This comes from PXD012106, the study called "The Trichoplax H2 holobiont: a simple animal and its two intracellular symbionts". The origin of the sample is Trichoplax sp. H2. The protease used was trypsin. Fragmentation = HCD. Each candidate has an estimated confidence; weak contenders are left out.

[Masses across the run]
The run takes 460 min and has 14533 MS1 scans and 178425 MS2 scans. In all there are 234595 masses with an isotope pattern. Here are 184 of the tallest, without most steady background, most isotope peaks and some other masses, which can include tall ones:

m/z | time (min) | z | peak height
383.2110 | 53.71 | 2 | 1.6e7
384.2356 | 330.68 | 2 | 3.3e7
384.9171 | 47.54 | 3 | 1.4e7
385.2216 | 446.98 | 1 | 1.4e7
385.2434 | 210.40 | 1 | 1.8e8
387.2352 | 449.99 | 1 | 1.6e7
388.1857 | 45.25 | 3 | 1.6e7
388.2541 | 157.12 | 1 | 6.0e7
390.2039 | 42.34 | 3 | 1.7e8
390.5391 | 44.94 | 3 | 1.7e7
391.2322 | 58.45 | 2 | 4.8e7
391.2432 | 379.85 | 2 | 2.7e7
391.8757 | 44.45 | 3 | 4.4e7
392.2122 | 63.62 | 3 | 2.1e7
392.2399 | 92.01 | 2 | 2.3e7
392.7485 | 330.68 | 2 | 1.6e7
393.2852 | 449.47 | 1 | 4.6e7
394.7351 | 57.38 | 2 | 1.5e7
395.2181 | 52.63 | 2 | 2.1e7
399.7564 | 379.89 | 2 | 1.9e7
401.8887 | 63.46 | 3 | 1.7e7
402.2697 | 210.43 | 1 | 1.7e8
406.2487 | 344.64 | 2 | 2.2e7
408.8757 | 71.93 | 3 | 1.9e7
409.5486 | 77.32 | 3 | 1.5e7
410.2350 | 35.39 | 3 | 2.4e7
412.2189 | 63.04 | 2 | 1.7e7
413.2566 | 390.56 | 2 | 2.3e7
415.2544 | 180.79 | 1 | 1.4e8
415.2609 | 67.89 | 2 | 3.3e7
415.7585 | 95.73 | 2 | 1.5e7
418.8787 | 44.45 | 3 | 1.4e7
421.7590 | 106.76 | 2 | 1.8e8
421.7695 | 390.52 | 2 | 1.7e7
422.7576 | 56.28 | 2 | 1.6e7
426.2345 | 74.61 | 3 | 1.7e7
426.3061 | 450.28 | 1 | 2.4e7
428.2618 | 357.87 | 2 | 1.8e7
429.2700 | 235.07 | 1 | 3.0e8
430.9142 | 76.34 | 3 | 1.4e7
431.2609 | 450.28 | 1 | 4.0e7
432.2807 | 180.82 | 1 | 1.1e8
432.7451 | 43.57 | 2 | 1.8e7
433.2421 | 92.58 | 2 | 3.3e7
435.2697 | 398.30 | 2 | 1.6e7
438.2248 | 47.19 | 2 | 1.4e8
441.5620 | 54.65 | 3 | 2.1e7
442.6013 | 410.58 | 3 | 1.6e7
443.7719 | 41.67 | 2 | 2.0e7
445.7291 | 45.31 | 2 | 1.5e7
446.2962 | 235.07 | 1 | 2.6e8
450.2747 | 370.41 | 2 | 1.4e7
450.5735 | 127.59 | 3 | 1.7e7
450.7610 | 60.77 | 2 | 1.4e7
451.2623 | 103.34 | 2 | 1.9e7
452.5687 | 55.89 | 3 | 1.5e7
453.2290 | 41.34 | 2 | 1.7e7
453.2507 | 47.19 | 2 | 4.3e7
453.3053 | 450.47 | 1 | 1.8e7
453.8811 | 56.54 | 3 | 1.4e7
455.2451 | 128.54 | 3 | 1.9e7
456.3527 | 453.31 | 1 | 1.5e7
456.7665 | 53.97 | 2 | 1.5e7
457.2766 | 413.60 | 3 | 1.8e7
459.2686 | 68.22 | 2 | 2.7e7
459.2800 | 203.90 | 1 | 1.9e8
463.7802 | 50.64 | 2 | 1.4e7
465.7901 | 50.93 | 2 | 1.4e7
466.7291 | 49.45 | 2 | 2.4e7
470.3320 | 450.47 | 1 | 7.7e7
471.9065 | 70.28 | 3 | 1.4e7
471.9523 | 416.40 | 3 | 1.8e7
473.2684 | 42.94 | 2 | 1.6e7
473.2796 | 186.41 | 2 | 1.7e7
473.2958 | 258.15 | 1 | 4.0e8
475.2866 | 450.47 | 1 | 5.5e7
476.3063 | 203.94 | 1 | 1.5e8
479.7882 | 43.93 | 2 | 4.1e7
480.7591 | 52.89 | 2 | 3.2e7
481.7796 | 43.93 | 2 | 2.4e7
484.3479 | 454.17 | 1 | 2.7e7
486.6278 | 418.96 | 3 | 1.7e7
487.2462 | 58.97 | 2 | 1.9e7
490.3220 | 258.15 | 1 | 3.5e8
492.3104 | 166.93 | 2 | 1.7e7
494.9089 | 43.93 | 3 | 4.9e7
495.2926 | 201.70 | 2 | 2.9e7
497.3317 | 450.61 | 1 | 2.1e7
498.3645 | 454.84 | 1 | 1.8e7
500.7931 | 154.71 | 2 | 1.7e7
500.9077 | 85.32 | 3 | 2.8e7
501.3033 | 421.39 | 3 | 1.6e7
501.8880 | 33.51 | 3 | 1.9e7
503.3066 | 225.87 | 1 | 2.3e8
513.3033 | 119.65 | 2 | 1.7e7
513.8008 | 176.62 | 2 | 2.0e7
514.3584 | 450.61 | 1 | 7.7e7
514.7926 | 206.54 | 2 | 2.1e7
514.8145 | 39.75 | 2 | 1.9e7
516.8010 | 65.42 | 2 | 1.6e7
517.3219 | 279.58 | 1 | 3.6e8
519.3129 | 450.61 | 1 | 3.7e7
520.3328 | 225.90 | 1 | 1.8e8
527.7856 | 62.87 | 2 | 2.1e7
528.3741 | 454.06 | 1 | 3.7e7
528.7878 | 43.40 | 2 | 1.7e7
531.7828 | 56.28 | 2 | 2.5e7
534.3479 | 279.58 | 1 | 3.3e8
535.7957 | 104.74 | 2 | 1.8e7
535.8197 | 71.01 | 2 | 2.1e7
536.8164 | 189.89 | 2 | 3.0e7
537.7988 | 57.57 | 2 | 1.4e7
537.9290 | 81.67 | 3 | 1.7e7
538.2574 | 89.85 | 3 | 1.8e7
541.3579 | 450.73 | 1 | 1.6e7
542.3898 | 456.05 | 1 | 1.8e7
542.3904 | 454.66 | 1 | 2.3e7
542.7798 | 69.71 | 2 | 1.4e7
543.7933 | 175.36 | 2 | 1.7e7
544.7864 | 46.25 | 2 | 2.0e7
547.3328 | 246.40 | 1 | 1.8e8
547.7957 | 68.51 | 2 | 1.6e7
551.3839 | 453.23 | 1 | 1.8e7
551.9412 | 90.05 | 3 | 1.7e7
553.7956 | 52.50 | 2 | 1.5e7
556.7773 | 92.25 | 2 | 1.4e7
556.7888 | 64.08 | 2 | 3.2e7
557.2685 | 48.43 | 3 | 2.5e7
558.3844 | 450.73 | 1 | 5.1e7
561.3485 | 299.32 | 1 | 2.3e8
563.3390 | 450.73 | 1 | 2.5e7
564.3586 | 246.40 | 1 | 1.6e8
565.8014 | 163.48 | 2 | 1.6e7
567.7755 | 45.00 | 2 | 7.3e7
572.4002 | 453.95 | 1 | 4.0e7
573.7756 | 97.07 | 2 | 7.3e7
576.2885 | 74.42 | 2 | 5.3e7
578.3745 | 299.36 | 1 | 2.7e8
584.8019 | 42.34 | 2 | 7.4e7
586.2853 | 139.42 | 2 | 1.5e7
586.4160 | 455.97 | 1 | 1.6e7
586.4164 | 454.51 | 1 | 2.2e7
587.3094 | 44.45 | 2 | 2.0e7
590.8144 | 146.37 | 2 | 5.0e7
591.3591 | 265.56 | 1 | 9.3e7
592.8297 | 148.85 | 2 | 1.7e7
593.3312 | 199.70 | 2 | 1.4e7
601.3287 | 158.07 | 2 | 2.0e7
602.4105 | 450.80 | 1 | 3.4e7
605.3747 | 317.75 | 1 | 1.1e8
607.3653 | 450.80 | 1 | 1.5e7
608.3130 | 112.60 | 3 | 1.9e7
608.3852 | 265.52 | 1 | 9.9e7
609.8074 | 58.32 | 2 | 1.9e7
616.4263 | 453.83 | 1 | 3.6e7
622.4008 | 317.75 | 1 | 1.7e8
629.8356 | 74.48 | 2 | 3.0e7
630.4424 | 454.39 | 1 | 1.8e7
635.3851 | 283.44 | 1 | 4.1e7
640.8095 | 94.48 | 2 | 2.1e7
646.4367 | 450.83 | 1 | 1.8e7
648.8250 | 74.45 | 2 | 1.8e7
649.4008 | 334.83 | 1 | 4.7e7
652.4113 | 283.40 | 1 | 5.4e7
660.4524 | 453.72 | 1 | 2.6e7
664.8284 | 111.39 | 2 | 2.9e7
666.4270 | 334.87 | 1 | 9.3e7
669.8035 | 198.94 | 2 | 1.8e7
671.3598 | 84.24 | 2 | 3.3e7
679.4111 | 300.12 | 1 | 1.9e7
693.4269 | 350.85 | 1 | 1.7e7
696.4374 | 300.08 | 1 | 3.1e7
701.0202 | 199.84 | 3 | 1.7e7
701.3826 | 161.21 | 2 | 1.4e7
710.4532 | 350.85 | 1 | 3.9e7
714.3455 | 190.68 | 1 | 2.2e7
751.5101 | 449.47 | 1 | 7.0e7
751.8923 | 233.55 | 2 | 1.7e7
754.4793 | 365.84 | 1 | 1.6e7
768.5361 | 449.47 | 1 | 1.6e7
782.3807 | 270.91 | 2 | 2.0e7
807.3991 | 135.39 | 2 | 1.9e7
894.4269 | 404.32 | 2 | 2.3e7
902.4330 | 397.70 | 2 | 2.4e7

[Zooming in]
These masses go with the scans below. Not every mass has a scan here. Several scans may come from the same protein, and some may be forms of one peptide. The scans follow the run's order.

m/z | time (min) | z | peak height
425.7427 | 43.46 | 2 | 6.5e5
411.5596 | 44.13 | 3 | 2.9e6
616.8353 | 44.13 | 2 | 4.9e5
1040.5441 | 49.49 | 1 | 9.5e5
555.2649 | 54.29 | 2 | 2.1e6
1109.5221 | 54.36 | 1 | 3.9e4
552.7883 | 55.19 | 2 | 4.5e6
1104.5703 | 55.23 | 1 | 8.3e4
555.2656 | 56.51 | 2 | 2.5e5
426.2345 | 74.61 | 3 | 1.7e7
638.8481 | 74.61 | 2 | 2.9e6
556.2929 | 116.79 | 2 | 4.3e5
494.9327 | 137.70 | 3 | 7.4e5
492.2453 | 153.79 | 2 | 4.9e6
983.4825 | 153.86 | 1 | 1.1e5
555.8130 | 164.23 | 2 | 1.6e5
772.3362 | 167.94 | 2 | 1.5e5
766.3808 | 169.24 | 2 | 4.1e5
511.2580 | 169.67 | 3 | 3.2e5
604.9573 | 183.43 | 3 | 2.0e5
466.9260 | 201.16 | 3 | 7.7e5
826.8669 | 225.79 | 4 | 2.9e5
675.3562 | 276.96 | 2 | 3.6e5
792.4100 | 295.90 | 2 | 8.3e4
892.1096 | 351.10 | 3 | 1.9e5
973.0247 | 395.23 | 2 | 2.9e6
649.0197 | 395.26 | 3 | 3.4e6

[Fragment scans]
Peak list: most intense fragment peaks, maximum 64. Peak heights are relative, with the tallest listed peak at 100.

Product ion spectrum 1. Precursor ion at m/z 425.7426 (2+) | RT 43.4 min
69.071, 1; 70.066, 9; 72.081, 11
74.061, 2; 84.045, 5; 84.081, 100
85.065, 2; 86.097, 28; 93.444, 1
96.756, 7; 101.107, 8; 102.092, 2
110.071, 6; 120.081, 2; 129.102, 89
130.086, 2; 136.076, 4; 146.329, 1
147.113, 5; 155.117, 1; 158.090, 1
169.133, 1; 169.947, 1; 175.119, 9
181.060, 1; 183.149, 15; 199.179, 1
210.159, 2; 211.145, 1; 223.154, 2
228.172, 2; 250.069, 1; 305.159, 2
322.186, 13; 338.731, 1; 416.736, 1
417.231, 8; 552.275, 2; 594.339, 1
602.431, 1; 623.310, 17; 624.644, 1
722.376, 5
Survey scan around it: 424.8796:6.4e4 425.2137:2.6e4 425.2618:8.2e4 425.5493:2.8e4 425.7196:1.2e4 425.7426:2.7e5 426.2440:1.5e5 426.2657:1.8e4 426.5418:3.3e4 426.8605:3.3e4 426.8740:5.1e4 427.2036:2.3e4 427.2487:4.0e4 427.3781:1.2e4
Identified fragments: 175.119 = y1, 322.186 = y2, 552.275 = y4, 623.310 = y5, 722.376 = y6, 228.172 = b2, 158.090 = y1-NH3, 305.159 = y2-NH3, 210.159 = b2-H2O, 211.145 = b2-NH3, 101.107 = a1, 416.736 = precursor-H2O++, 417.231 = precursor-NH3++, 72.081 = imm. V, 74.061 = imm. T, 84.045 = imm. E-H2O, 84.081 = imm. K-NH3, 120.081 = imm. F
Candidate peptides:
1) KVATEFR - 99%

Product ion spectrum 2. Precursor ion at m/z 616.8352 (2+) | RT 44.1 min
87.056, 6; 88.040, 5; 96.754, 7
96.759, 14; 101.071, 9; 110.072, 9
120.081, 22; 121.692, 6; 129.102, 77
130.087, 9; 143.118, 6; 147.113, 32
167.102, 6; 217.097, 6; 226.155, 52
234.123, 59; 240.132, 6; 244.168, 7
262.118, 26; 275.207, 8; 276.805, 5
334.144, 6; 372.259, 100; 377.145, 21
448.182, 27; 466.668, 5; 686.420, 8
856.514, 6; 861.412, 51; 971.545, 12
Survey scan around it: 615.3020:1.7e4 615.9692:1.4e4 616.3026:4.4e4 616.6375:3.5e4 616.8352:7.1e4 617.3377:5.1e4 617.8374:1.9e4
Identified fragments: 147.113 = y1, 275.207 = y2, 372.259 = y3, 686.420 = y6, 971.545 = y9, 262.118 = b2, 377.145 = b3, 448.182 = b4, 861.412 = b8, 129.102 = y1-H2O, 130.087 = y1-NH3, 87.056 = a1, 234.123 = a2, 226.155 = PK internal, 88.040 = imm. D, 120.081 = imm. F
Candidate peptides:
1) NFDAVAKDPKK - 99%

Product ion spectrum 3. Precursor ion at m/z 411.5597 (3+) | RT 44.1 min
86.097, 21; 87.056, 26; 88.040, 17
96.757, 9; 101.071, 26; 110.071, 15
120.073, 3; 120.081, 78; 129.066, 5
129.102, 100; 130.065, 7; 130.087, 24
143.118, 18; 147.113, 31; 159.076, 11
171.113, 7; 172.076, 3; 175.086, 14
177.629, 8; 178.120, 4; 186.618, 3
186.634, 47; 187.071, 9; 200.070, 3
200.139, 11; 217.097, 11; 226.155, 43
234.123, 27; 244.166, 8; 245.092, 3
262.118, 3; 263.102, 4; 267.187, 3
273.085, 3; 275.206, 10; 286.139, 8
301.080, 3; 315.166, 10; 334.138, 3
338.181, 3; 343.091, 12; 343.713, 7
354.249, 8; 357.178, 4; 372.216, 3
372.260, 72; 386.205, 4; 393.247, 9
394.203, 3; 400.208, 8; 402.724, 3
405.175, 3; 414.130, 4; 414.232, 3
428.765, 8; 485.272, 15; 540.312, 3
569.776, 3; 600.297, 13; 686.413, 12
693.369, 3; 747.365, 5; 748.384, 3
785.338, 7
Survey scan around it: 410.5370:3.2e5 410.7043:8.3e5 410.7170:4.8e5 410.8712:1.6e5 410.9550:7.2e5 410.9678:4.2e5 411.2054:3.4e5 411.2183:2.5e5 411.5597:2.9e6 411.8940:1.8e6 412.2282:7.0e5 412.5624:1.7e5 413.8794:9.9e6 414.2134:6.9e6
The same neutral mass as scan 2, in a different charge state and at about the same time. Recurring here: that scan's b2, y1, y2, y3 and y6.
Identified fragments: 147.113 = y1, 275.206 = y2, 372.260 = y3, 186.634 = y3++, 686.413 = y6, 343.713 = y6++, 393.247 = y7++, 428.765 = y8++, 262.118 = b2, 129.102 = y1-H2O, 130.087 = y1-NH3, 354.249 = y3-H2O, 178.120 = y3-NH3++, 245.092 = b2-NH3, 87.056 = a1, 234.123 = a2, 143.118 = AV-CO internal, 159.076 = DA-CO internal, 171.113 = AV internal, 187.071 = DA internal, 200.139 = AK internal, 226.155 = PK internal, 263.102 = FD internal, 286.139 = DAV internal, 315.166 = AKD internal, 334.138 = FDA internal, 357.178 = DAVA internal, 414.232 = VAKD internal, 88.040 = imm. D, 120.081 = imm. F
Candidate peptides:
1) NFDAVAKDPKK - 98%

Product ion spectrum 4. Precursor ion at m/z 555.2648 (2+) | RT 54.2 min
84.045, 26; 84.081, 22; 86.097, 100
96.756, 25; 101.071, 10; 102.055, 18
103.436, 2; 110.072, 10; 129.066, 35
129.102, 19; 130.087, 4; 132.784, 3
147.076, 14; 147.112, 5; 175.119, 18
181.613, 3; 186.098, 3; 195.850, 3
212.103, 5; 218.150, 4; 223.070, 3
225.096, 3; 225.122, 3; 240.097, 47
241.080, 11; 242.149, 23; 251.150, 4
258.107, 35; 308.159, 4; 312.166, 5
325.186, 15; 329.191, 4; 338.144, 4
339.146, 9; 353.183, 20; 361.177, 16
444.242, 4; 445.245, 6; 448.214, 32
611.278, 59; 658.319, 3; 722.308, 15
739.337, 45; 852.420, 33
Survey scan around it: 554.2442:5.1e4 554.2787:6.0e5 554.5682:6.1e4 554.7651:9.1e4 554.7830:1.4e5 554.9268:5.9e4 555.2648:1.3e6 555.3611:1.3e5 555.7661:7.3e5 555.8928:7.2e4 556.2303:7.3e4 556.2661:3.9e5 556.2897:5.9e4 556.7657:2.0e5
Identified fragments: 175.119 = y1, 448.214 = y4, 611.278 = y5, 739.337 = y6, 852.420 = y7, 258.107 = b2, 722.308 = y6-NH3, 240.097 = b2-H2O, 241.080 = b2-NH3, 353.183 = b3-H2O, 102.055 = a1, 242.149 = QI internal, 84.045 = imm. E-H2O, 86.097 = imm. L/I, 101.071 = imm. Q
Candidate peptides:
1) EQIQYSGER - 99%

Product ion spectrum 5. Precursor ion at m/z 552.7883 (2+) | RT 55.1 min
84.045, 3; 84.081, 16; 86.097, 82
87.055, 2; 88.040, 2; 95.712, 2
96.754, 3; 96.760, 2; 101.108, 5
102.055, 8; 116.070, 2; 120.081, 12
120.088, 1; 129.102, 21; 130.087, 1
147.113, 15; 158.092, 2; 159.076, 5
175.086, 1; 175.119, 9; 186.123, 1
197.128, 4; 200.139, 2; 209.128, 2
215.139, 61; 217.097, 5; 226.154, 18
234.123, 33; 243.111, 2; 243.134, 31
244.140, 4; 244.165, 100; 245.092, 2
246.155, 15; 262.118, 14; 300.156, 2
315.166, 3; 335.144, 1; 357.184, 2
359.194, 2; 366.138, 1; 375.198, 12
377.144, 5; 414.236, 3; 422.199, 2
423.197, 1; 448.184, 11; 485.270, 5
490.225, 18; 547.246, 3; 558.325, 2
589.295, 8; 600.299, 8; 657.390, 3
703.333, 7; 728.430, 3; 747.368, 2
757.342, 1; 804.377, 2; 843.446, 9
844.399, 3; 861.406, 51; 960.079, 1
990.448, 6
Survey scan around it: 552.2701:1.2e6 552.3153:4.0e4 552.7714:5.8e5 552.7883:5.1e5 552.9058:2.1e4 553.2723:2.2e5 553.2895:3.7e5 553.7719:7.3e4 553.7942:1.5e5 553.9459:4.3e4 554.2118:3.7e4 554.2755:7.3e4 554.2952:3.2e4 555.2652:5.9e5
Relative to scan 2, the neutral mass is about 128.09 Da lighter. Shared peaks include that scan's b2, b3, b4, b8 and y1. Moved by the same mass: scan 2's y3 to 244.165 (y2 here), y6 to 558.325 (y5 here), y9 to 843.446 (y8 here).
Identified fragments: 147.113 = y1, 244.165 = y2, 359.194 = y3, 558.325 = y5, 657.390 = y6, 728.430 = y7, 843.446 = y8, 262.118 = b2, 377.144 = b3, 448.184 = b4, 547.246 = b5, 861.406 = b8, 129.102 = y1-H2O, 130.087 = y1-NH3, 226.154 = y2-H2O, 245.092 = b2-NH3, 844.399 = b8-NH3, 422.199 = b8-H2O++, 87.055 = a1, 234.123 = a2, 200.139 = AK internal, 315.166 = AKD internal, 414.236 = VAKD internal, 84.081 = imm. K-NH3, 88.040 = imm. D, 101.108 = imm. K, 120.081 = imm. F
Candidate peptides:
1) NFDAVAKDPK - 99%
Apparently also in the isolation window: LEGTNVDEAR (2+, m/z 552.27): 175.119 = y1, 243.134 = b2, 246.155 = y2, 300.156 = b3, 375.198 = y3, 490.225 = y4, 589.295 = y5, 703.333 = y6, 804.377 = y7, 990.448 = y9

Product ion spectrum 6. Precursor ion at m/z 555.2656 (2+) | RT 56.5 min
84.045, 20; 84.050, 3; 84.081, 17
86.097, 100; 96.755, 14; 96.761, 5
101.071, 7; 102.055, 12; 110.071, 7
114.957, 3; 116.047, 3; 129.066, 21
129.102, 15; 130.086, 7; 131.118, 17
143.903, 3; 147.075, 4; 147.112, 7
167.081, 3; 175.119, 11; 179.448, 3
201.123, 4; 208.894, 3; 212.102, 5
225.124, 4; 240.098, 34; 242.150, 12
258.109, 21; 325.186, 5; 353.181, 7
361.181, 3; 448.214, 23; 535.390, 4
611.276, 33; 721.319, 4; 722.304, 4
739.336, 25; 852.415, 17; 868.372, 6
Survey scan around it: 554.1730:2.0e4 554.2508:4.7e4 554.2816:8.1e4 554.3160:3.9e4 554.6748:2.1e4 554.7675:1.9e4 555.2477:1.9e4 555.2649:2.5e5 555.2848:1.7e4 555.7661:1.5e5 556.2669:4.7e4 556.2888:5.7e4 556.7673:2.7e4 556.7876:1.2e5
The same precursor as scan 4, but 2 min later. Recurring here: that scan's b2, y1, y4, y5, y6 and y7.
Identified fragments: 175.119 = y1, 361.181 = y3, 448.214 = y4, 611.276 = y5, 739.336 = y6, 852.415 = y7, 258.109 = b2, 721.319 = y6-H2O, 722.304 = y6-NH3, 240.098 = b2-H2O, 353.181 = b3-H2O, 102.055 = a1, 242.150 = QI internal, 84.045 = imm. E-H2O, 86.097 = imm. L/I, 101.071 = imm. Q
Candidate peptides:
1) EQIQYSGER - 99%

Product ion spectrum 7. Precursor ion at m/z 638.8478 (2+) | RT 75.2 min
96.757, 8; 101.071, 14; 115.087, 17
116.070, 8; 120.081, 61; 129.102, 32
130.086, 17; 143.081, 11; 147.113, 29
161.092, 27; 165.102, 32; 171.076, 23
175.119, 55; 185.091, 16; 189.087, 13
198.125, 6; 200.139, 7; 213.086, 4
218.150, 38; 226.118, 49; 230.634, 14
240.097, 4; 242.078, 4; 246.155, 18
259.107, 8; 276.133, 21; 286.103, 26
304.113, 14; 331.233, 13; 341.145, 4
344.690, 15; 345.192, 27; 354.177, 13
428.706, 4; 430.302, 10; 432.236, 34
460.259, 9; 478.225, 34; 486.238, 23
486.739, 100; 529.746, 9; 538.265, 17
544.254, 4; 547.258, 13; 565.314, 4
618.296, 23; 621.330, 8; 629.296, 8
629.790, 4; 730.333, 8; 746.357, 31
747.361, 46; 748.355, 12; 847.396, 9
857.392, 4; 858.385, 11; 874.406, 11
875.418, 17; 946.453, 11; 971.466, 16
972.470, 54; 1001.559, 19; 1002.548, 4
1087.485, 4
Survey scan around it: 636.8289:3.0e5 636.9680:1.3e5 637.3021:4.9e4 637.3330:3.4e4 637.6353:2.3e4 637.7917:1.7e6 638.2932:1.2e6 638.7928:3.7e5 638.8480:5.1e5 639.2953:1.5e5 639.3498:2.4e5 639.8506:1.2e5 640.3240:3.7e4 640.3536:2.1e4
Identified fragments: 147.113 = y1, 218.150 = y2, 331.233 = y3, 430.302 = y4, 1001.559 = y9, 565.314 = y10++, 276.133 = b2, 847.396 = b7, 946.453 = b8, 129.102 = y1-H2O, 130.086 = y1-NH3, 200.139 = y2-H2O, 259.107 = b2-NH3, 101.071 = imm. Q, 120.081 = imm. F
Candidate peptides:
1) FQDDKNVVIAK - 99%
Apparently also in the isolation window: TSDPQQADWAR (2+, m/z 637.79): 175.119 = y1, 189.087 = b2, 246.155 = y2, 304.113 = b3, 432.236 = y3, 547.258 = y4, 618.296 = y5, 746.357 = y6, 971.466 = y8

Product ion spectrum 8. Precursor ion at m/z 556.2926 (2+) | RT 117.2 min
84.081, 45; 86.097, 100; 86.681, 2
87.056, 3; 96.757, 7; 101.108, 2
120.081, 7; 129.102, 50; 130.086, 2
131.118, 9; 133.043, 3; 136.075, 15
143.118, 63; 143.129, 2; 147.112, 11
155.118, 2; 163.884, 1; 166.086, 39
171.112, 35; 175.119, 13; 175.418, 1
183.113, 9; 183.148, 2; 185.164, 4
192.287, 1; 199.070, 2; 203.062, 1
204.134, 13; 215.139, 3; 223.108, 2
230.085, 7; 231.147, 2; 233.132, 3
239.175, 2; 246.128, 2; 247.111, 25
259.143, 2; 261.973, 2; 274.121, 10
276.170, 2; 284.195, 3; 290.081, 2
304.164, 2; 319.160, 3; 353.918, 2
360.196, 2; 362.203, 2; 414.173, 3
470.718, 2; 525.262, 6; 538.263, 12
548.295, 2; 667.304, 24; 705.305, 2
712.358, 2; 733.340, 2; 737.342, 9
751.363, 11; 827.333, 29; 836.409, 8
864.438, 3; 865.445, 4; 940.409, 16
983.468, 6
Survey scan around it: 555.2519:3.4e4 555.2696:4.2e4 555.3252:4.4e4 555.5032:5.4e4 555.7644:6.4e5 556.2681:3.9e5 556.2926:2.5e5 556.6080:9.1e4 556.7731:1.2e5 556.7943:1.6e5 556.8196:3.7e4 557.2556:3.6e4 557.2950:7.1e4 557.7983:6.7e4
Identified fragments: 147.112 = y1, 204.134 = y2, 319.160 = y3, 737.342 = y7, 836.409 = y8, 983.468 = y9, 276.170 = b2, 129.102 = y1-H2O, 130.086 = y1-NH3, 259.143 = b2-NH3, 101.108 = a1, 84.081 = imm. K-NH3, 120.081 = imm. F
Candidate peptides:
1) KFVGDFVDGK - 90%
Apparently also in the isolation window: AVIC(cam)ESFER (2+, m/z 555.77): 171.112 = b2, 175.119 = y1, 284.195 = b3, 538.263 = y4, 667.304 = y5, 827.333 = y6, 940.409 = y7

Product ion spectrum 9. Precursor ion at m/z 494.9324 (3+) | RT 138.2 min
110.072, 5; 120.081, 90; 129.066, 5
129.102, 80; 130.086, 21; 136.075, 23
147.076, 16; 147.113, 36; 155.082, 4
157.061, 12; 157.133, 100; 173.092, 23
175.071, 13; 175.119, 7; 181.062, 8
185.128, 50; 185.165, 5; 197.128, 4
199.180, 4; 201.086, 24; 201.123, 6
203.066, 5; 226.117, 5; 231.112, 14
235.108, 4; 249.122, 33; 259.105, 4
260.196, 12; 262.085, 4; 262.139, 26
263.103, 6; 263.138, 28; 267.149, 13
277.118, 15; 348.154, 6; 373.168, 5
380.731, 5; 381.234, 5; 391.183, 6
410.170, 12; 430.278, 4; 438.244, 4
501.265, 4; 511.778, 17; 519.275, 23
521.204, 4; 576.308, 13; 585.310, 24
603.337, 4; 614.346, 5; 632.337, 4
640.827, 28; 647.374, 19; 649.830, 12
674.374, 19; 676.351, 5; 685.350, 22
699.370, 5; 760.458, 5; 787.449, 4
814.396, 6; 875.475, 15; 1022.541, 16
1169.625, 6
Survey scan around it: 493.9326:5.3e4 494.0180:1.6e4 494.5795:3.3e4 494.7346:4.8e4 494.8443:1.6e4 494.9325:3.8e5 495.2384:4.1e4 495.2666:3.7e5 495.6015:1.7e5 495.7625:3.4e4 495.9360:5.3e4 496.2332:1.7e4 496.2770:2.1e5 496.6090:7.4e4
Identified fragments: 147.113 = y1, 262.139 = y2, 391.183 = y3, 519.275 = y4, 647.374 = y5, 760.458 = y6, 380.731 = y6++, 875.475 = y7, 438.244 = y7++, 1022.541 = y8, 511.778 = y8++, 1169.625 = y9, 585.310 = y9++, 649.830 = y10++, 685.350 = y11++, 185.128 = b2, 129.102 = y1-H2O, 130.086 = y1-NH3, 373.168 = y3-H2O, 501.265 = y4-H2O, 576.308 = y9-H2O++, 640.827 = y10-H2O++, 676.351 = y11-H2O++, 157.133 = a2, 173.092 = AE-CO internal, 201.086 = AE internal, 235.108 = FD-CO internal, 249.122 = EF-CO internal, 259.105 = EF-H2O internal, 263.103 = FD internal, 277.118 = EF internal, 348.154 = AEF internal, 410.170 = FFD internal, 120.081 = imm. F
Candidate peptides:
1) LAEFFDIKKEDK - 99%

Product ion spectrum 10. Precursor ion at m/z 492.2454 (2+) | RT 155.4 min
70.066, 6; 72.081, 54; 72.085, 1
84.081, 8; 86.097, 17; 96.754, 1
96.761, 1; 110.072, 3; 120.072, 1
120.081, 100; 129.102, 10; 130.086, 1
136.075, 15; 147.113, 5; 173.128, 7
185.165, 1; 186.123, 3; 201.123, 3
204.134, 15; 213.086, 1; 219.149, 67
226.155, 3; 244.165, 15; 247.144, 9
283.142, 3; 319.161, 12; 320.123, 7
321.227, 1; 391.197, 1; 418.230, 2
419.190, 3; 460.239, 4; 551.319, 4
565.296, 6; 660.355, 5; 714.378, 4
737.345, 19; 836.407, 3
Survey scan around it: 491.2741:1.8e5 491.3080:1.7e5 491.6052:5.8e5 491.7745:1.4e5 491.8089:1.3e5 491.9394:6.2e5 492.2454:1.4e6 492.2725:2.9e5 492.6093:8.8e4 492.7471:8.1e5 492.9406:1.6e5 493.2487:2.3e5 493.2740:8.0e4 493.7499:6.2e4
Against scan 8, this peptide measures about 128.09 Da lighter. Recurring here: that scan's y1, y2, y3, y7 and y8.
Identified fragments: 147.113 = y1, 204.134 = y2, 319.161 = y3, 418.230 = y4, 565.296 = y5, 737.345 = y7, 836.407 = y8, 247.144 = b2, 419.190 = b4, 129.102 = y1-H2O, 130.086 = y1-NH3, 186.123 = y2-H2O, 219.149 = a2, 391.197 = a4, 320.123 = GDF internal, 72.081 = imm. V, 84.081 = imm. K-NH3, 120.081 = imm. F
Candidate peptides:
1) FVGDFVDGK - 99%
Apparently also in the isolation window: KPLPDYVSISEPK (3+, m/z 491.61): 226.155 = b2, 244.165 = y2, 460.239 = y4, 551.319 = b5, 660.355 = y6, 714.378 = b6

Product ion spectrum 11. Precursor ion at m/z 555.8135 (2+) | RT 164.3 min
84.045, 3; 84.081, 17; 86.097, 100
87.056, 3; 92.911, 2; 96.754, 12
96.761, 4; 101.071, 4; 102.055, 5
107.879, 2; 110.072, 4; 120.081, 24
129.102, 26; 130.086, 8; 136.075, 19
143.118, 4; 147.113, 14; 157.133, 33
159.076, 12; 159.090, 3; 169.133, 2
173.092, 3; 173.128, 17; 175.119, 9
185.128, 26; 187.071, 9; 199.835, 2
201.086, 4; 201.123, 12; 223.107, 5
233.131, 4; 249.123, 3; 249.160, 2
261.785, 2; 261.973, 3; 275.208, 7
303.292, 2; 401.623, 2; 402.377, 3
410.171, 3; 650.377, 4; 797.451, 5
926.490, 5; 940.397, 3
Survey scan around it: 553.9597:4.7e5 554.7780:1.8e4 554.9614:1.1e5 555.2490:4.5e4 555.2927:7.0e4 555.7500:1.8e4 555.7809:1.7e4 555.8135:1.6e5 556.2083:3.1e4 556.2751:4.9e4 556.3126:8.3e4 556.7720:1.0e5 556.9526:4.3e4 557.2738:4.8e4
Against scan 9, the neutral mass is about 372.16 Da lighter. Recurring here: scan 9's b2 and y1. Shifted by that mass: scan 9's y5 to 275.208 (y2 here), y8 to 650.377 (y5 here), y9 to 797.451 (y6 here).
Identified fragments: 147.113 = y1, 275.208 = y2, 650.377 = y5, 797.451 = y6, 926.490 = y7, 185.128 = b2, 129.102 = y1-H2O, 130.086 = y1-NH3, 157.133 = a2, 173.092 = AE-CO internal, 201.086 = AE internal, 410.171 = FFD internal, 84.045 = imm. E-H2O, 84.081 = imm. K-NH3, 86.097 = imm. L/I, 102.055 = imm. E, 120.081 = imm. F
Candidate peptides:
1) LAEFFDIKK - 99%

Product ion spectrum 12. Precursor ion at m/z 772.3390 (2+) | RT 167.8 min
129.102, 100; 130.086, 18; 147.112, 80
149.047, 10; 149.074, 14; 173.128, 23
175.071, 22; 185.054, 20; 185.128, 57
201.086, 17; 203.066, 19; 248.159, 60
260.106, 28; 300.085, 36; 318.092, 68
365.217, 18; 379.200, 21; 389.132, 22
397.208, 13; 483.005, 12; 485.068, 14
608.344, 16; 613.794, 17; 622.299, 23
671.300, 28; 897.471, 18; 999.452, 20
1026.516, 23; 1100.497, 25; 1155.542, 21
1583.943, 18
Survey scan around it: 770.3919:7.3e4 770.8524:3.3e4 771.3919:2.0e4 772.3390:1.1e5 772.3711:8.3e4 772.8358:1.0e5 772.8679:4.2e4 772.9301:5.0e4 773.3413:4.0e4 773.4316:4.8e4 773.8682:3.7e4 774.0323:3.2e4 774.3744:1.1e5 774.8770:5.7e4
Identified fragments: 147.112 = y1, 248.159 = y2, 379.200 = y3, 622.299 = y5, 897.471 = y7, 1026.516 = y8, 1155.542 = y9, 613.794 = y10++, 671.300 = y11++, 203.066 = b2, 318.092 = b3, 389.132 = b4, 129.102 = y1-H2O, 130.086 = y1-NH3, 185.054 = b2-H2O, 300.085 = b3-H2O, 175.071 = a2, 201.086 = AE internal
Candidate peptides:
1) DSDAEEFKGWMTK - 99%

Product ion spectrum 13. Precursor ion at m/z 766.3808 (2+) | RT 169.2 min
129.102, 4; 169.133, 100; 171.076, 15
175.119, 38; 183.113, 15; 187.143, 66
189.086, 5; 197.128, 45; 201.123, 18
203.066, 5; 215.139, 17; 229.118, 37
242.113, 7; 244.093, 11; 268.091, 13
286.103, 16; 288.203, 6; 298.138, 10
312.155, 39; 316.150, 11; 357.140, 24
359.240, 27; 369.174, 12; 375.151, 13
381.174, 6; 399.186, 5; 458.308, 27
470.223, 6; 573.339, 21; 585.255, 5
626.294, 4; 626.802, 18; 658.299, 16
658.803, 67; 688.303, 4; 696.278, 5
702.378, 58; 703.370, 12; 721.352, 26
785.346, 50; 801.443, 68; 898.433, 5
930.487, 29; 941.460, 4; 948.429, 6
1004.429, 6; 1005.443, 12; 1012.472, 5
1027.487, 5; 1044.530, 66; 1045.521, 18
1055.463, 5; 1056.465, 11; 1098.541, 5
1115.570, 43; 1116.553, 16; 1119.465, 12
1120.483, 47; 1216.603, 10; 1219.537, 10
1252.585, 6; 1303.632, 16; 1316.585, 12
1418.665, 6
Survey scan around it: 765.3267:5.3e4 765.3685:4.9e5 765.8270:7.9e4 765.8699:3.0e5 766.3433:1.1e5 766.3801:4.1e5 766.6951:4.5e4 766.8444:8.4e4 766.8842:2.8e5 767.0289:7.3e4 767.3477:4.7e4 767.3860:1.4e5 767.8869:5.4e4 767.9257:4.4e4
Identified fragments: 175.119 = y1, 288.203 = y2, 359.240 = y3, 458.308 = y4, 573.339 = y5, 702.378 = y6, 801.443 = y7, 930.487 = y8, 1044.530 = y9, 1115.570 = y10, 1216.603 = y11, 1303.632 = y12, 1418.665 = y13, 229.118 = b2, 316.150 = b3, 1098.541 = y10-NH3, 298.138 = b3-H2O, 399.186 = b4-H2O, 470.223 = b5-H2O, 585.255 = b6-NH3, 201.123 = a2, 171.076 = ST-H2O internal, 189.086 = ST internal, 203.066 = DS internal, 244.093 = NE internal, 375.151 = DSTA internal
Candidate peptides:
1) IDSTANEVEDVAIR - 99%

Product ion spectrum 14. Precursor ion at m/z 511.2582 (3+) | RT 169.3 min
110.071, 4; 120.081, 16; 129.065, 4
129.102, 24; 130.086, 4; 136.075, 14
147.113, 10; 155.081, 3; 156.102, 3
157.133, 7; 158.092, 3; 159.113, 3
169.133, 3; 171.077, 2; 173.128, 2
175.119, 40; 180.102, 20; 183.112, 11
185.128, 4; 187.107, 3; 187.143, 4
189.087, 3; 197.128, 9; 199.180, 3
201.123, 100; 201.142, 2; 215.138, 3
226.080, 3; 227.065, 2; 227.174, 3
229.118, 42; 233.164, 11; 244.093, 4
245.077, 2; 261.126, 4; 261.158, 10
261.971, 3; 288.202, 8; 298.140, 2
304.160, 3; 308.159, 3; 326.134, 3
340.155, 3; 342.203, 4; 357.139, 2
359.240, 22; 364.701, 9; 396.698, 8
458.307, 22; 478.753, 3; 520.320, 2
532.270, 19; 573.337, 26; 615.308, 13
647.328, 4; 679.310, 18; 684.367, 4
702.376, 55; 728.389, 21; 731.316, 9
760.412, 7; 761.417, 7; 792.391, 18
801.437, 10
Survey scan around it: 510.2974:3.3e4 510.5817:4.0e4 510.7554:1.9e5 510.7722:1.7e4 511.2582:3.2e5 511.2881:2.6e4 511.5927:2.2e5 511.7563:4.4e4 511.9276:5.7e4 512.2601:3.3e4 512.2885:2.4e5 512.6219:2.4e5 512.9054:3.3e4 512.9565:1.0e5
Same neutral mass as scan 13, in a different charge state and at about the same time. Shared peaks include scan 13's b2, y1, y2, y3, y4, y5, y6 and y7.
Identified fragments: 175.119 = y1, 288.202 = y2, 359.240 = y3, 458.307 = y4, 573.337 = y5, 702.376 = y6, 801.437 = y7, 229.118 = b2, 731.316 = b7, 158.092 = y1-NH3, 684.367 = y6-H2O, 298.140 = b3-H2O, 201.123 = a2, 157.133 = AI-CO internal, 171.077 = ST-H2O internal, 185.128 = AI internal, 189.087 = ST internal, 226.080 = NE-H2O internal, 227.065 = ED-H2O internal, 244.093 = NE internal, 245.077 = ED internal
Candidate peptides:
1) IDSTANEVEDVAIR - 99%
Apparently also in the isolation window: DILM(ox)EVER (2+, m/z 510.76): 304.160 = y2, 342.203 = b3, 532.270 = y4, 679.310 = y5, 792.391 = y6

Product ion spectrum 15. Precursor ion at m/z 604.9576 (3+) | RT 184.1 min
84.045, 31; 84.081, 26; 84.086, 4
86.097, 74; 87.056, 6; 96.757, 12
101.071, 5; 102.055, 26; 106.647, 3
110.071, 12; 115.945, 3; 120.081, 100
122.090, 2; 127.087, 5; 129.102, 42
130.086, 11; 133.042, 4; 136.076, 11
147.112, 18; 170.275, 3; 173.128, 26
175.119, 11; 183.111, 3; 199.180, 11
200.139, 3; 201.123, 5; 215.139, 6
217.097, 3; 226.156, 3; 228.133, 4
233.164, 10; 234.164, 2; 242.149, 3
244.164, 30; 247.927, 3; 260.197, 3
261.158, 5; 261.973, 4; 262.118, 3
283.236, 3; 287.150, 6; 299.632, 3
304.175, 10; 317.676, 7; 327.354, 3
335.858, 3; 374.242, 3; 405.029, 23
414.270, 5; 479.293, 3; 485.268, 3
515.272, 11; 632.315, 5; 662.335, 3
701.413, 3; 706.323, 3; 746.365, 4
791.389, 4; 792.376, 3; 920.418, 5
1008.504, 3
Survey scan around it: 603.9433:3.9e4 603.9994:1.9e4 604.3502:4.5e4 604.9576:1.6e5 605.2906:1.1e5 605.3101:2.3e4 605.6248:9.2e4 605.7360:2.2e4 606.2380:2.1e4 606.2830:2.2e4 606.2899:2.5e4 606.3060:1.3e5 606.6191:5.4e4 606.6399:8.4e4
Identified fragments: 147.112 = y1, 260.197 = y2, 374.242 = y3, 632.315 = y5, 746.365 = y6, 304.175 = b2, 515.272 = b4, 662.335 = b5, 791.389 = b6, 920.418 = b7, 129.102 = y1-H2O, 130.086 = y1-NH3, 122.090 = y2-NH3++, 485.268 = y4-H2O, 287.150 = b2-NH3, 200.139 = NL-CO internal, 228.133 = NL internal, 262.118 = NF internal, 84.045 = imm. E-H2O, 84.081 = imm. K-NH3, 86.097 = imm. L/I, 87.056 = imm. N, 102.055 = imm. E, 120.081 = imm. F
Candidate peptides:
1) FRPNFEEFNEENLK - 99%

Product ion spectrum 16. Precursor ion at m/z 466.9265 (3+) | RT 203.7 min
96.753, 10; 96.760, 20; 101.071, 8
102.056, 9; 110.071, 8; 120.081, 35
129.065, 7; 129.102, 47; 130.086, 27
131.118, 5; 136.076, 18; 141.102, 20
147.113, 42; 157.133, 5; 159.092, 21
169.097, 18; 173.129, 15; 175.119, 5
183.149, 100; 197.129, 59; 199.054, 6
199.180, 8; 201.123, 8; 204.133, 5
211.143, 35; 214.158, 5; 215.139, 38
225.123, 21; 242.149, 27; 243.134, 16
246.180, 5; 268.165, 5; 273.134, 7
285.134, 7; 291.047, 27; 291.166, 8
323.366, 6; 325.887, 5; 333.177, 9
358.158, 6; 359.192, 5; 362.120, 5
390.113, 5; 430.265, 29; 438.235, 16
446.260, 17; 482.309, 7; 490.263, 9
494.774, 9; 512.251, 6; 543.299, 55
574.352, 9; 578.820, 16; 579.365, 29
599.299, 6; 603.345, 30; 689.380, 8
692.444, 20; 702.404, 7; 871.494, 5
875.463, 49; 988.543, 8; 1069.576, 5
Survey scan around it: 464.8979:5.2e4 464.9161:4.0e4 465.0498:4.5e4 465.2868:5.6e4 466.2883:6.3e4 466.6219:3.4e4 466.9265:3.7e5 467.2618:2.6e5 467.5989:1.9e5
Identified fragments: 147.113 = y1, 333.177 = y3, 446.260 = y4, 574.352 = y5, 689.380 = y6, 875.463 = y7, 438.235 = y7++, 988.543 = y8, 494.774 = y8++, 543.299 = y9++, 578.820 = y10++, 243.134 = b2, 129.102 = y1-H2O, 130.086 = y1-NH3, 225.123 = b2-H2O, 102.056 = a1, 215.139 = a2, 512.251 = PIWD internal, 159.092 = imm. W
Candidate peptides:
1) ELAPIWDKLGEK - 99%

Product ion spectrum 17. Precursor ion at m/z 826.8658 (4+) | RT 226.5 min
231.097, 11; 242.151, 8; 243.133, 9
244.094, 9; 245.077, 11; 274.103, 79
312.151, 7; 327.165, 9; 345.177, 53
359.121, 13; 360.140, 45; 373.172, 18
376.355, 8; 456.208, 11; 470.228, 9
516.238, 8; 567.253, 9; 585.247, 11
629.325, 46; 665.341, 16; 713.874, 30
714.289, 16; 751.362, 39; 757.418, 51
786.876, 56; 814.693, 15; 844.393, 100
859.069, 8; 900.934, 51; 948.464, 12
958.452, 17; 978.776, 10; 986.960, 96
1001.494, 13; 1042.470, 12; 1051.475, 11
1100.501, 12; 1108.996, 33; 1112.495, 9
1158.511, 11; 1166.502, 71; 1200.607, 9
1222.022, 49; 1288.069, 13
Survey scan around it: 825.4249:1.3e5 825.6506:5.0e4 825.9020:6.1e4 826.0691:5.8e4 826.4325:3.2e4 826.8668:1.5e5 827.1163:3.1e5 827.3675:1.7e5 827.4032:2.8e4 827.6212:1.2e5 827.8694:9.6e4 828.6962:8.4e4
Identified fragments: 629.325 = y5, 757.418 = y6, 1001.494 = y8, 1200.607 = y10, 665.341 = y11++, 751.362 = y13++, 786.876 = y14++, 844.393 = y15++, 900.934 = y16++, 958.452 = y17++, 986.960 = y18++, 1051.475 = y19++, 1108.996 = y20++, 1166.502 = y21++, 274.103 = b3, 373.172 = b4, 243.133 = y2-H2O, 1042.470 = y19-H2O++, 1100.501 = y20-NH3++, 1222.022 = y22-NH3++, 456.208 = b5-H2O, 585.247 = b6-H2O, 714.289 = b7-H2O, 345.177 = a4, 231.097 = TE internal, 242.151 = LQ internal, 244.094 = QD internal, 245.077 = DE internal, 359.121 = QDD internal, 360.140 = TEE internal, 470.228 = EDKP internal
Candidate peptides:
1) SEGVTEELQDDEGDIDAGDEAKEDKPRDEL - 99%

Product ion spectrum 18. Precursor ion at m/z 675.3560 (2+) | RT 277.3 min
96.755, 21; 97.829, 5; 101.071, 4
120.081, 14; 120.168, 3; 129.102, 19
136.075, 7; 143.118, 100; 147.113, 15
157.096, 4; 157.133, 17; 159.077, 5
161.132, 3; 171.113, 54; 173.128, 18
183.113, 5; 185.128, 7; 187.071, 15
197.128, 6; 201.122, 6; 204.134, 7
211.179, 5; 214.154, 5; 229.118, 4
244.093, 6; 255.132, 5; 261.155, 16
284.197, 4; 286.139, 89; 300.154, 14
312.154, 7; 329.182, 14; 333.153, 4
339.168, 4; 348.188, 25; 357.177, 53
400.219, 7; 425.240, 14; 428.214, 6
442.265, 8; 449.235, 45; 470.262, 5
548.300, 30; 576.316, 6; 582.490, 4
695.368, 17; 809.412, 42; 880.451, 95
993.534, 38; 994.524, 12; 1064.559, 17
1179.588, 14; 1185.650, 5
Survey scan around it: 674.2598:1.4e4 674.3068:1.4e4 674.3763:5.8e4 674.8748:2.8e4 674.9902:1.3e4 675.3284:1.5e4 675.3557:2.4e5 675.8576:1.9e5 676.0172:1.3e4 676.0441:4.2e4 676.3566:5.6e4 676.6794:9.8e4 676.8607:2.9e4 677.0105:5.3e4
Identified fragments: 147.113 = y1, 204.134 = y2, 261.155 = y3, 348.188 = y4, 449.235 = y5, 548.300 = y6, 695.368 = y7, 809.412 = y8, 880.451 = y9, 993.534 = y10, 1179.588 = y12, 171.113 = b2, 286.139 = b3, 357.177 = b4, 470.262 = b5, 129.102 = y1-H2O, 339.168 = b4-H2O, 143.118 = a2, 329.182 = a4, 442.265 = a5, 157.133 = AL-CO internal, 159.077 = DA-CO internal, 173.128 = VT-CO internal, 183.113 = VT-H2O internal, 185.128 = AL internal, 187.071 = DA internal, 201.122 = VT internal, 229.118 = LD internal, 300.154 = LDA internal, 333.153 = ANF internal, 120.081 = imm. F
Candidate peptides:
1) GLDALANFVTSGGK - 99%

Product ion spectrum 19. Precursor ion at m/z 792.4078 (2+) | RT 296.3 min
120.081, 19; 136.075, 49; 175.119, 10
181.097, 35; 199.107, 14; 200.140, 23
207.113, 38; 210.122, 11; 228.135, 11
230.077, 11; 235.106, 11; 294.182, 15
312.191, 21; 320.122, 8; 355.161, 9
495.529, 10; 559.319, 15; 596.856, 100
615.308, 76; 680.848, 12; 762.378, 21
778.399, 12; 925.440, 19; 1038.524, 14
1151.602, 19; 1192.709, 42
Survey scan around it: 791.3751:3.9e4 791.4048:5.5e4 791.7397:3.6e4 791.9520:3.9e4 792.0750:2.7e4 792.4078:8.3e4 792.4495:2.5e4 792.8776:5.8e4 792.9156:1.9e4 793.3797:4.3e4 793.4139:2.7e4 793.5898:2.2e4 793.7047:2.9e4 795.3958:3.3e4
Identified fragments: 615.308 = y6, 762.378 = y7, 925.440 = y8, 1038.524 = y9, 1151.602 = y10, 235.106 = b2, 207.113 = a2, 181.097 = PT-H2O internal, 199.107 = PT internal, 294.182 = PTL-H2O internal, 312.191 = PTL internal, 355.161 = PAGE internal, 120.081 = imm. F, 136.075 = imm. Y
Candidate peptides:
1) SFPTLIYFPAGENK - 90%

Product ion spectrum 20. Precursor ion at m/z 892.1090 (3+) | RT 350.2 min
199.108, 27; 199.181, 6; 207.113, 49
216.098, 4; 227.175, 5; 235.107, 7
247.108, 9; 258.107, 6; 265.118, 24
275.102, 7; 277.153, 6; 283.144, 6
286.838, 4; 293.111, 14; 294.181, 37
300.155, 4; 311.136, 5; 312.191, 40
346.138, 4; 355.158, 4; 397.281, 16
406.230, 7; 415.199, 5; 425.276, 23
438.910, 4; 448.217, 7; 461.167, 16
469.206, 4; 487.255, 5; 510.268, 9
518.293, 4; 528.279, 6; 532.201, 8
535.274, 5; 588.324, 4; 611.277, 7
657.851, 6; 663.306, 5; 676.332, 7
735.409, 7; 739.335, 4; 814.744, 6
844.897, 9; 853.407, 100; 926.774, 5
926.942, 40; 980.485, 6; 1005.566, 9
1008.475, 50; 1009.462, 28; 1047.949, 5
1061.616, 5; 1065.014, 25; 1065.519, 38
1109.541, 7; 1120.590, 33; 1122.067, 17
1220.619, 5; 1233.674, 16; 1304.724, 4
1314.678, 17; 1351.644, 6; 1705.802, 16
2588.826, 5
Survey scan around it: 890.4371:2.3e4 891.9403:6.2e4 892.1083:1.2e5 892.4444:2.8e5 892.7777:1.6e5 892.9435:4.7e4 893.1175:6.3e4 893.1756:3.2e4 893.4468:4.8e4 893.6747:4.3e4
Relative to scan 6, the neutral mass is about 1564.79 Da heavier. Shared peaks include scan 6's y4, y5 and y6.
Identified fragments: 448.217 = y4, 611.277 = y5, 739.335 = y6, 980.485 = y8, 1351.644 = y11, 676.332 = y11++, 1705.802 = y15, 853.407 = y15++, 926.942 = y16++, 1008.475 = y17++, 1065.014 = y18++, 1220.619 = y21++, 235.107 = b2, 216.098 = y4-NH3++, 844.897 = y15-NH3++, 415.199 = b4-H2O, 528.279 = b5-H2O, 207.113 = a2, 199.108 = PT internal, 199.181 = LI-CO internal, 227.175 = LI internal, 258.107 = EQ internal, 277.153 = IY internal, 283.144 = YF-CO internal, 294.181 = PTL-H2O internal, 311.136 = YF internal, 312.191 = PTL internal, 355.158 = PAGE internal, 425.276 = PTLI internal, 469.206 = PAGEN internal, 735.409 = PTLIYF internal, 1065.519 = y18++ isotope
Candidate peptides:
1) SFPTLIYFPAGENKEQIQYSGER - 99%

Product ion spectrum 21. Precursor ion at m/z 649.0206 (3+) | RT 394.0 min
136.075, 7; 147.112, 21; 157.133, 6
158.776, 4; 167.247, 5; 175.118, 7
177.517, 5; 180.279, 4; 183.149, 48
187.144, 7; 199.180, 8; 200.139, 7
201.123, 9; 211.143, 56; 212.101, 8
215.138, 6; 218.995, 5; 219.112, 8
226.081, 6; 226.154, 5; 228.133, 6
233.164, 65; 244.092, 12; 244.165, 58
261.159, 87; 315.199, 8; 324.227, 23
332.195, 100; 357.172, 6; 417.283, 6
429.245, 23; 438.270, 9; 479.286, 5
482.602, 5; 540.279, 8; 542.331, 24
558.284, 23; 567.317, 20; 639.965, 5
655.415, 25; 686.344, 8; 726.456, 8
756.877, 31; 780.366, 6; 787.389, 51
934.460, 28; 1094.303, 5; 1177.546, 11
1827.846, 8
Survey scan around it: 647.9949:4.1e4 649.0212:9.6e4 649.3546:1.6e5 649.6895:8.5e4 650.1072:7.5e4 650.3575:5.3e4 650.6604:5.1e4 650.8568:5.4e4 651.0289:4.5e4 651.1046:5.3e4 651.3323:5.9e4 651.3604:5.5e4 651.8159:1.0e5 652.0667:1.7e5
Identified fragments: 147.112 = y1, 244.165 = y2, 315.199 = y3, 429.245 = y4, 558.284 = y5, 686.344 = y6, 787.389 = y7, 934.460 = y8, 1177.546 = y10, 261.159 = b2, 332.195 = b3, 542.331 = b5, 655.415 = b6, 226.154 = y2-H2O, 540.279 = y5-H2O, 233.164 = a2, 183.149 = LP-CO internal, 200.139 = IN-CO internal, 211.143 = LP internal, 219.112 = FA internal, 226.081 = NE-H2O internal, 228.133 = IN internal, 244.092 = NE internal, 324.227 = LPL internal, 438.270 = PLIN internal
Candidate peptides:
1) IFALPLINEFTQENAPK - 99%

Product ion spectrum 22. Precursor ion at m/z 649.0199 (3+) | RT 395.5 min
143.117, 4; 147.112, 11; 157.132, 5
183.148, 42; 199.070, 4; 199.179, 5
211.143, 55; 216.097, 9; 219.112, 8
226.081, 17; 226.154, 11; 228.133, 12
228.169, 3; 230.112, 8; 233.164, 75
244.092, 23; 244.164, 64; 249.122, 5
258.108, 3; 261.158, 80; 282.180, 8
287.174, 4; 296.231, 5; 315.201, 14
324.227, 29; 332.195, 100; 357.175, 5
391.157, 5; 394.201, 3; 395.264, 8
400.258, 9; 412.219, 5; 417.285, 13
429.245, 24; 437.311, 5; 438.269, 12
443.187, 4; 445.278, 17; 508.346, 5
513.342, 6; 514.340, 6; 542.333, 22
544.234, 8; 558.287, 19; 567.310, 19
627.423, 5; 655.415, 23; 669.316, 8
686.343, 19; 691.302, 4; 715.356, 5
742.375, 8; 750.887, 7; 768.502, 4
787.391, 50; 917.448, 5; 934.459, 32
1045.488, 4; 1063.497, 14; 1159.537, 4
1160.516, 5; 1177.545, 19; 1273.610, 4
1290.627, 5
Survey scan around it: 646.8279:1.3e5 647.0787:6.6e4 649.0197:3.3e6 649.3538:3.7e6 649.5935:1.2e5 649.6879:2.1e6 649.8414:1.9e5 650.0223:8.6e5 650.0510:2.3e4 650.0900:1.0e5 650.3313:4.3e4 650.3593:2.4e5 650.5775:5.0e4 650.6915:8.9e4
Same precursor as scan 21, but 2 min later. The peaks in common include that scan's y2, y3, y4, y5, y6, y7, y8 and y10.
Identified fragments: 147.112 = y1, 244.164 = y2, 315.201 = y3, 429.245 = y4, 558.287 = y5, 686.343 = y6, 787.391 = y7, 394.201 = y7++, 934.459 = y8, 1063.497 = y9, 1177.545 = y10, 1290.627 = y11, 750.887 = y13++, 261.158 = b2, 332.195 = b3, 445.278 = b4, 542.333 = b5, 655.415 = b6, 768.502 = b7, 226.154 = y2-H2O, 412.219 = y4-NH3, 669.316 = y6-NH3, 1045.488 = y9-H2O, 1159.537 = y10-H2O, 1160.516 = y10-NH3, 1273.610 = y11-NH3, 742.375 = y13-NH3++, 233.164 = a2, 417.285 = a4, 514.340 = a5, 627.423 = a6, 183.148 = LP-CO internal, 211.143 = LP internal, 216.097 = NE-CO internal, 219.112 = FA internal, 226.081 = NE-H2O internal, 228.133 = IN internal, 230.112 = TQ internal, 244.092 = NE internal, 249.122 = FT internal, 258.108 = QE internal, 282.180 = ALP internal, 324.227 = LPL internal, 357.175 = INE internal, 391.157 = NEF internal, 395.264 = ALPL internal, 437.311 = LPLI internal, 438.269 = PLIN internal, 443.187 = QENA internal, 567.310 = PLINE internal
Candidate peptides:
1) IFALPLINEFTQENAPK - 99%

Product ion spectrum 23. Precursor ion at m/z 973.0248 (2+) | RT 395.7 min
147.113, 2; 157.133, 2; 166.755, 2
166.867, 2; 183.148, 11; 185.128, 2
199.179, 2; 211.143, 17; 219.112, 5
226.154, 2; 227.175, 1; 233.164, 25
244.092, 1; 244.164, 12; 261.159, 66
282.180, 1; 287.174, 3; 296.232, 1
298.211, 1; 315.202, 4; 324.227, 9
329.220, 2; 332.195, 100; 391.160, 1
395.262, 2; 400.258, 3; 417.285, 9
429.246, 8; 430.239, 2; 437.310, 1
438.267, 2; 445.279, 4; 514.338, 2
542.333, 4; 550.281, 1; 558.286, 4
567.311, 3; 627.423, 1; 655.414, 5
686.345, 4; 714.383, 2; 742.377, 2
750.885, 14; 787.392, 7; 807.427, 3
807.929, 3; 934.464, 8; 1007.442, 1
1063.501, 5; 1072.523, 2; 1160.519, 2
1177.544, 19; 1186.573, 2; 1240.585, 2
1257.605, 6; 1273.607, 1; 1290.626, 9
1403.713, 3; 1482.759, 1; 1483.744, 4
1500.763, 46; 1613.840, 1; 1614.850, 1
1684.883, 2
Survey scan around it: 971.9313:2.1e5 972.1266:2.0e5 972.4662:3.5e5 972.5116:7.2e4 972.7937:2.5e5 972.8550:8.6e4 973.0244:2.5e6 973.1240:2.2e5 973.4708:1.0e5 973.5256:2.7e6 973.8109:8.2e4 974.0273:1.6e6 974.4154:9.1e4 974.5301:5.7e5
Same neutral mass as scan 22, at another charge and at about the same time. Recurring here: that scan's y5, y6, y7, y8, y9, y10, y11 and y13++.
Identified fragments: 147.113 = y1, 244.164 = y2, 315.202 = y3, 429.246 = y4, 558.286 = y5, 686.345 = y6, 787.392 = y7, 934.464 = y8, 1063.501 = y9, 1177.544 = y10, 1290.626 = y11, 1403.713 = y12, 1500.763 = y13, 750.885 = y13++, 1613.840 = y14, 807.427 = y14++, 1684.883 = y15, 261.159 = b2, 332.195 = b3, 445.279 = b4, 542.333 = b5, 655.414 = b6, 226.154 = y2-H2O, 1160.519 = y10-NH3, 1273.607 = y11-NH3, 1482.759 = y13-H2O, 1483.744 = y13-NH3, 742.377 = y13-NH3++, 233.164 = a2, 417.285 = a4, 514.338 = a5, 627.423 = a6, 157.133 = AL-CO internal, 183.148 = LP-CO internal, 185.128 = AL internal, 199.179 = LI-CO internal, 211.143 = LP internal, 219.112 = FA internal, 227.175 = LI internal, 244.092 = NE internal, 282.180 = ALP internal, 324.227 = LPL internal, 391.160 = NEF internal, 395.262 = ALPL internal, 437.310 = LPLI internal, 438.267 = PLIN internal, 567.311 = PLINE internal, 714.383 = PLINEF internal, 807.929 = y14++ isotope, 1614.850 = y14 isotope
Candidate peptides:
1) IFALPLINEFTQENAPK - 99%

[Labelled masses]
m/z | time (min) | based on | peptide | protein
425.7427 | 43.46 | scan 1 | KVATEFR | Protein disulfide-isomerase (B3RMN2)
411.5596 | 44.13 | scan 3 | NFDAVAKDPKK | Protein disulfide-isomerase (B3RMN2)
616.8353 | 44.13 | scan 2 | NFDAVAKDPKK | Protein disulfide-isomerase (B3RMN2)
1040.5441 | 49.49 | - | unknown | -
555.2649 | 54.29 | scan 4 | EQIQYSGER | Protein disulfide-isomerase (B3RMN2)
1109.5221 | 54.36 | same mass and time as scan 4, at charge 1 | EQIQYSGER | Protein disulfide-isomerase (B3RMN2)
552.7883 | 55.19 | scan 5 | NFDAVAKDPK | Protein disulfide-isomerase (B3RMN2)
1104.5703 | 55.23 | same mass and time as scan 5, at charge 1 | NFDAVAKDPK | Protein disulfide-isomerase (B3RMN2)
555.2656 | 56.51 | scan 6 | EQIQYSGER | Protein disulfide-isomerase (B3RMN2)
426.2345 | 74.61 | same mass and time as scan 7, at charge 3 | FQDDKNVVIAK | Protein disulfide-isomerase (B3RMN2)
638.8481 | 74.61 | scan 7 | FQDDKNVVIAK | Protein disulfide-isomerase (B3RMN2)
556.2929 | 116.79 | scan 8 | KFVGDFVDGK | Protein disulfide-isomerase (B3RMN2)
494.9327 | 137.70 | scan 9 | LAEFFDIKKEDK | Protein disulfide-isomerase (B3RMN2)
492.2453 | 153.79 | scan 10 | FVGDFVDGK | Protein disulfide-isomerase (B3RMN2)
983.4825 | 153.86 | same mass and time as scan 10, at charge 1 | FVGDFVDGK | Protein disulfide-isomerase (B3RMN2)
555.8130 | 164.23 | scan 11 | LAEFFDIKK | Protein disulfide-isomerase (B3RMN2)
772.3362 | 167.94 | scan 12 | DSDAEEFKGWMTK | Protein disulfide-isomerase (B3RMN2)
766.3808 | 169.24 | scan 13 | IDSTANEVEDVAIR | Protein disulfide-isomerase (B3RMN2)
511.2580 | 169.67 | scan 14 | IDSTANEVEDVAIR | Protein disulfide-isomerase (B3RMN2)
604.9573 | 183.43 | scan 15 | FRPNFEEFNEENLK | Protein disulfide-isomerase (B3RMN2)
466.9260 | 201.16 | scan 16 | ELAPIWDKLGEK | Protein disulfide-isomerase (B3RMN2)
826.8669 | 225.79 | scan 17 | SEGVTEELQDDEGDIDAGDEAKEDKPRDEL | Protein disulfide-isomerase (B3RMN2)
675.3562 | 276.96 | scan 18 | GLDALANFVTSGGK | Protein disulfide-isomerase (B3RMN2)
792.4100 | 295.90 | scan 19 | SFPTLIYFPAGENK | Protein disulfide-isomerase (B3RMN2)
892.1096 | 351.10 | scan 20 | SFPTLIYFPAGENKEQIQYSGER | Protein disulfide-isomerase (B3RMN2)
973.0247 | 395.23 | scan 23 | IFALPLINEFTQENAPK | Protein disulfide-isomerase (B3RMN2)
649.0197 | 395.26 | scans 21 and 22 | IFALPLINEFTQENAPK | Protein disulfide-isomerase (B3RMN2)

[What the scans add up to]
- Scans 1, 2, 3, 4, 5, 6, 7, 8, 9, 10, 11, 12, 13, 14, 15, 16, 17, 18, 19, 20, 21, 22 and 23: 18 peptides of Protein disulfide-isomerase (TRIADDRAFT_52862, B3RMN2, Trichoplax adhaerens). These scans cover residues 190-202, 211-227, 258-264, 282-293, 309-332, 358-368, 384-457 and 462-491 of its 491 residues.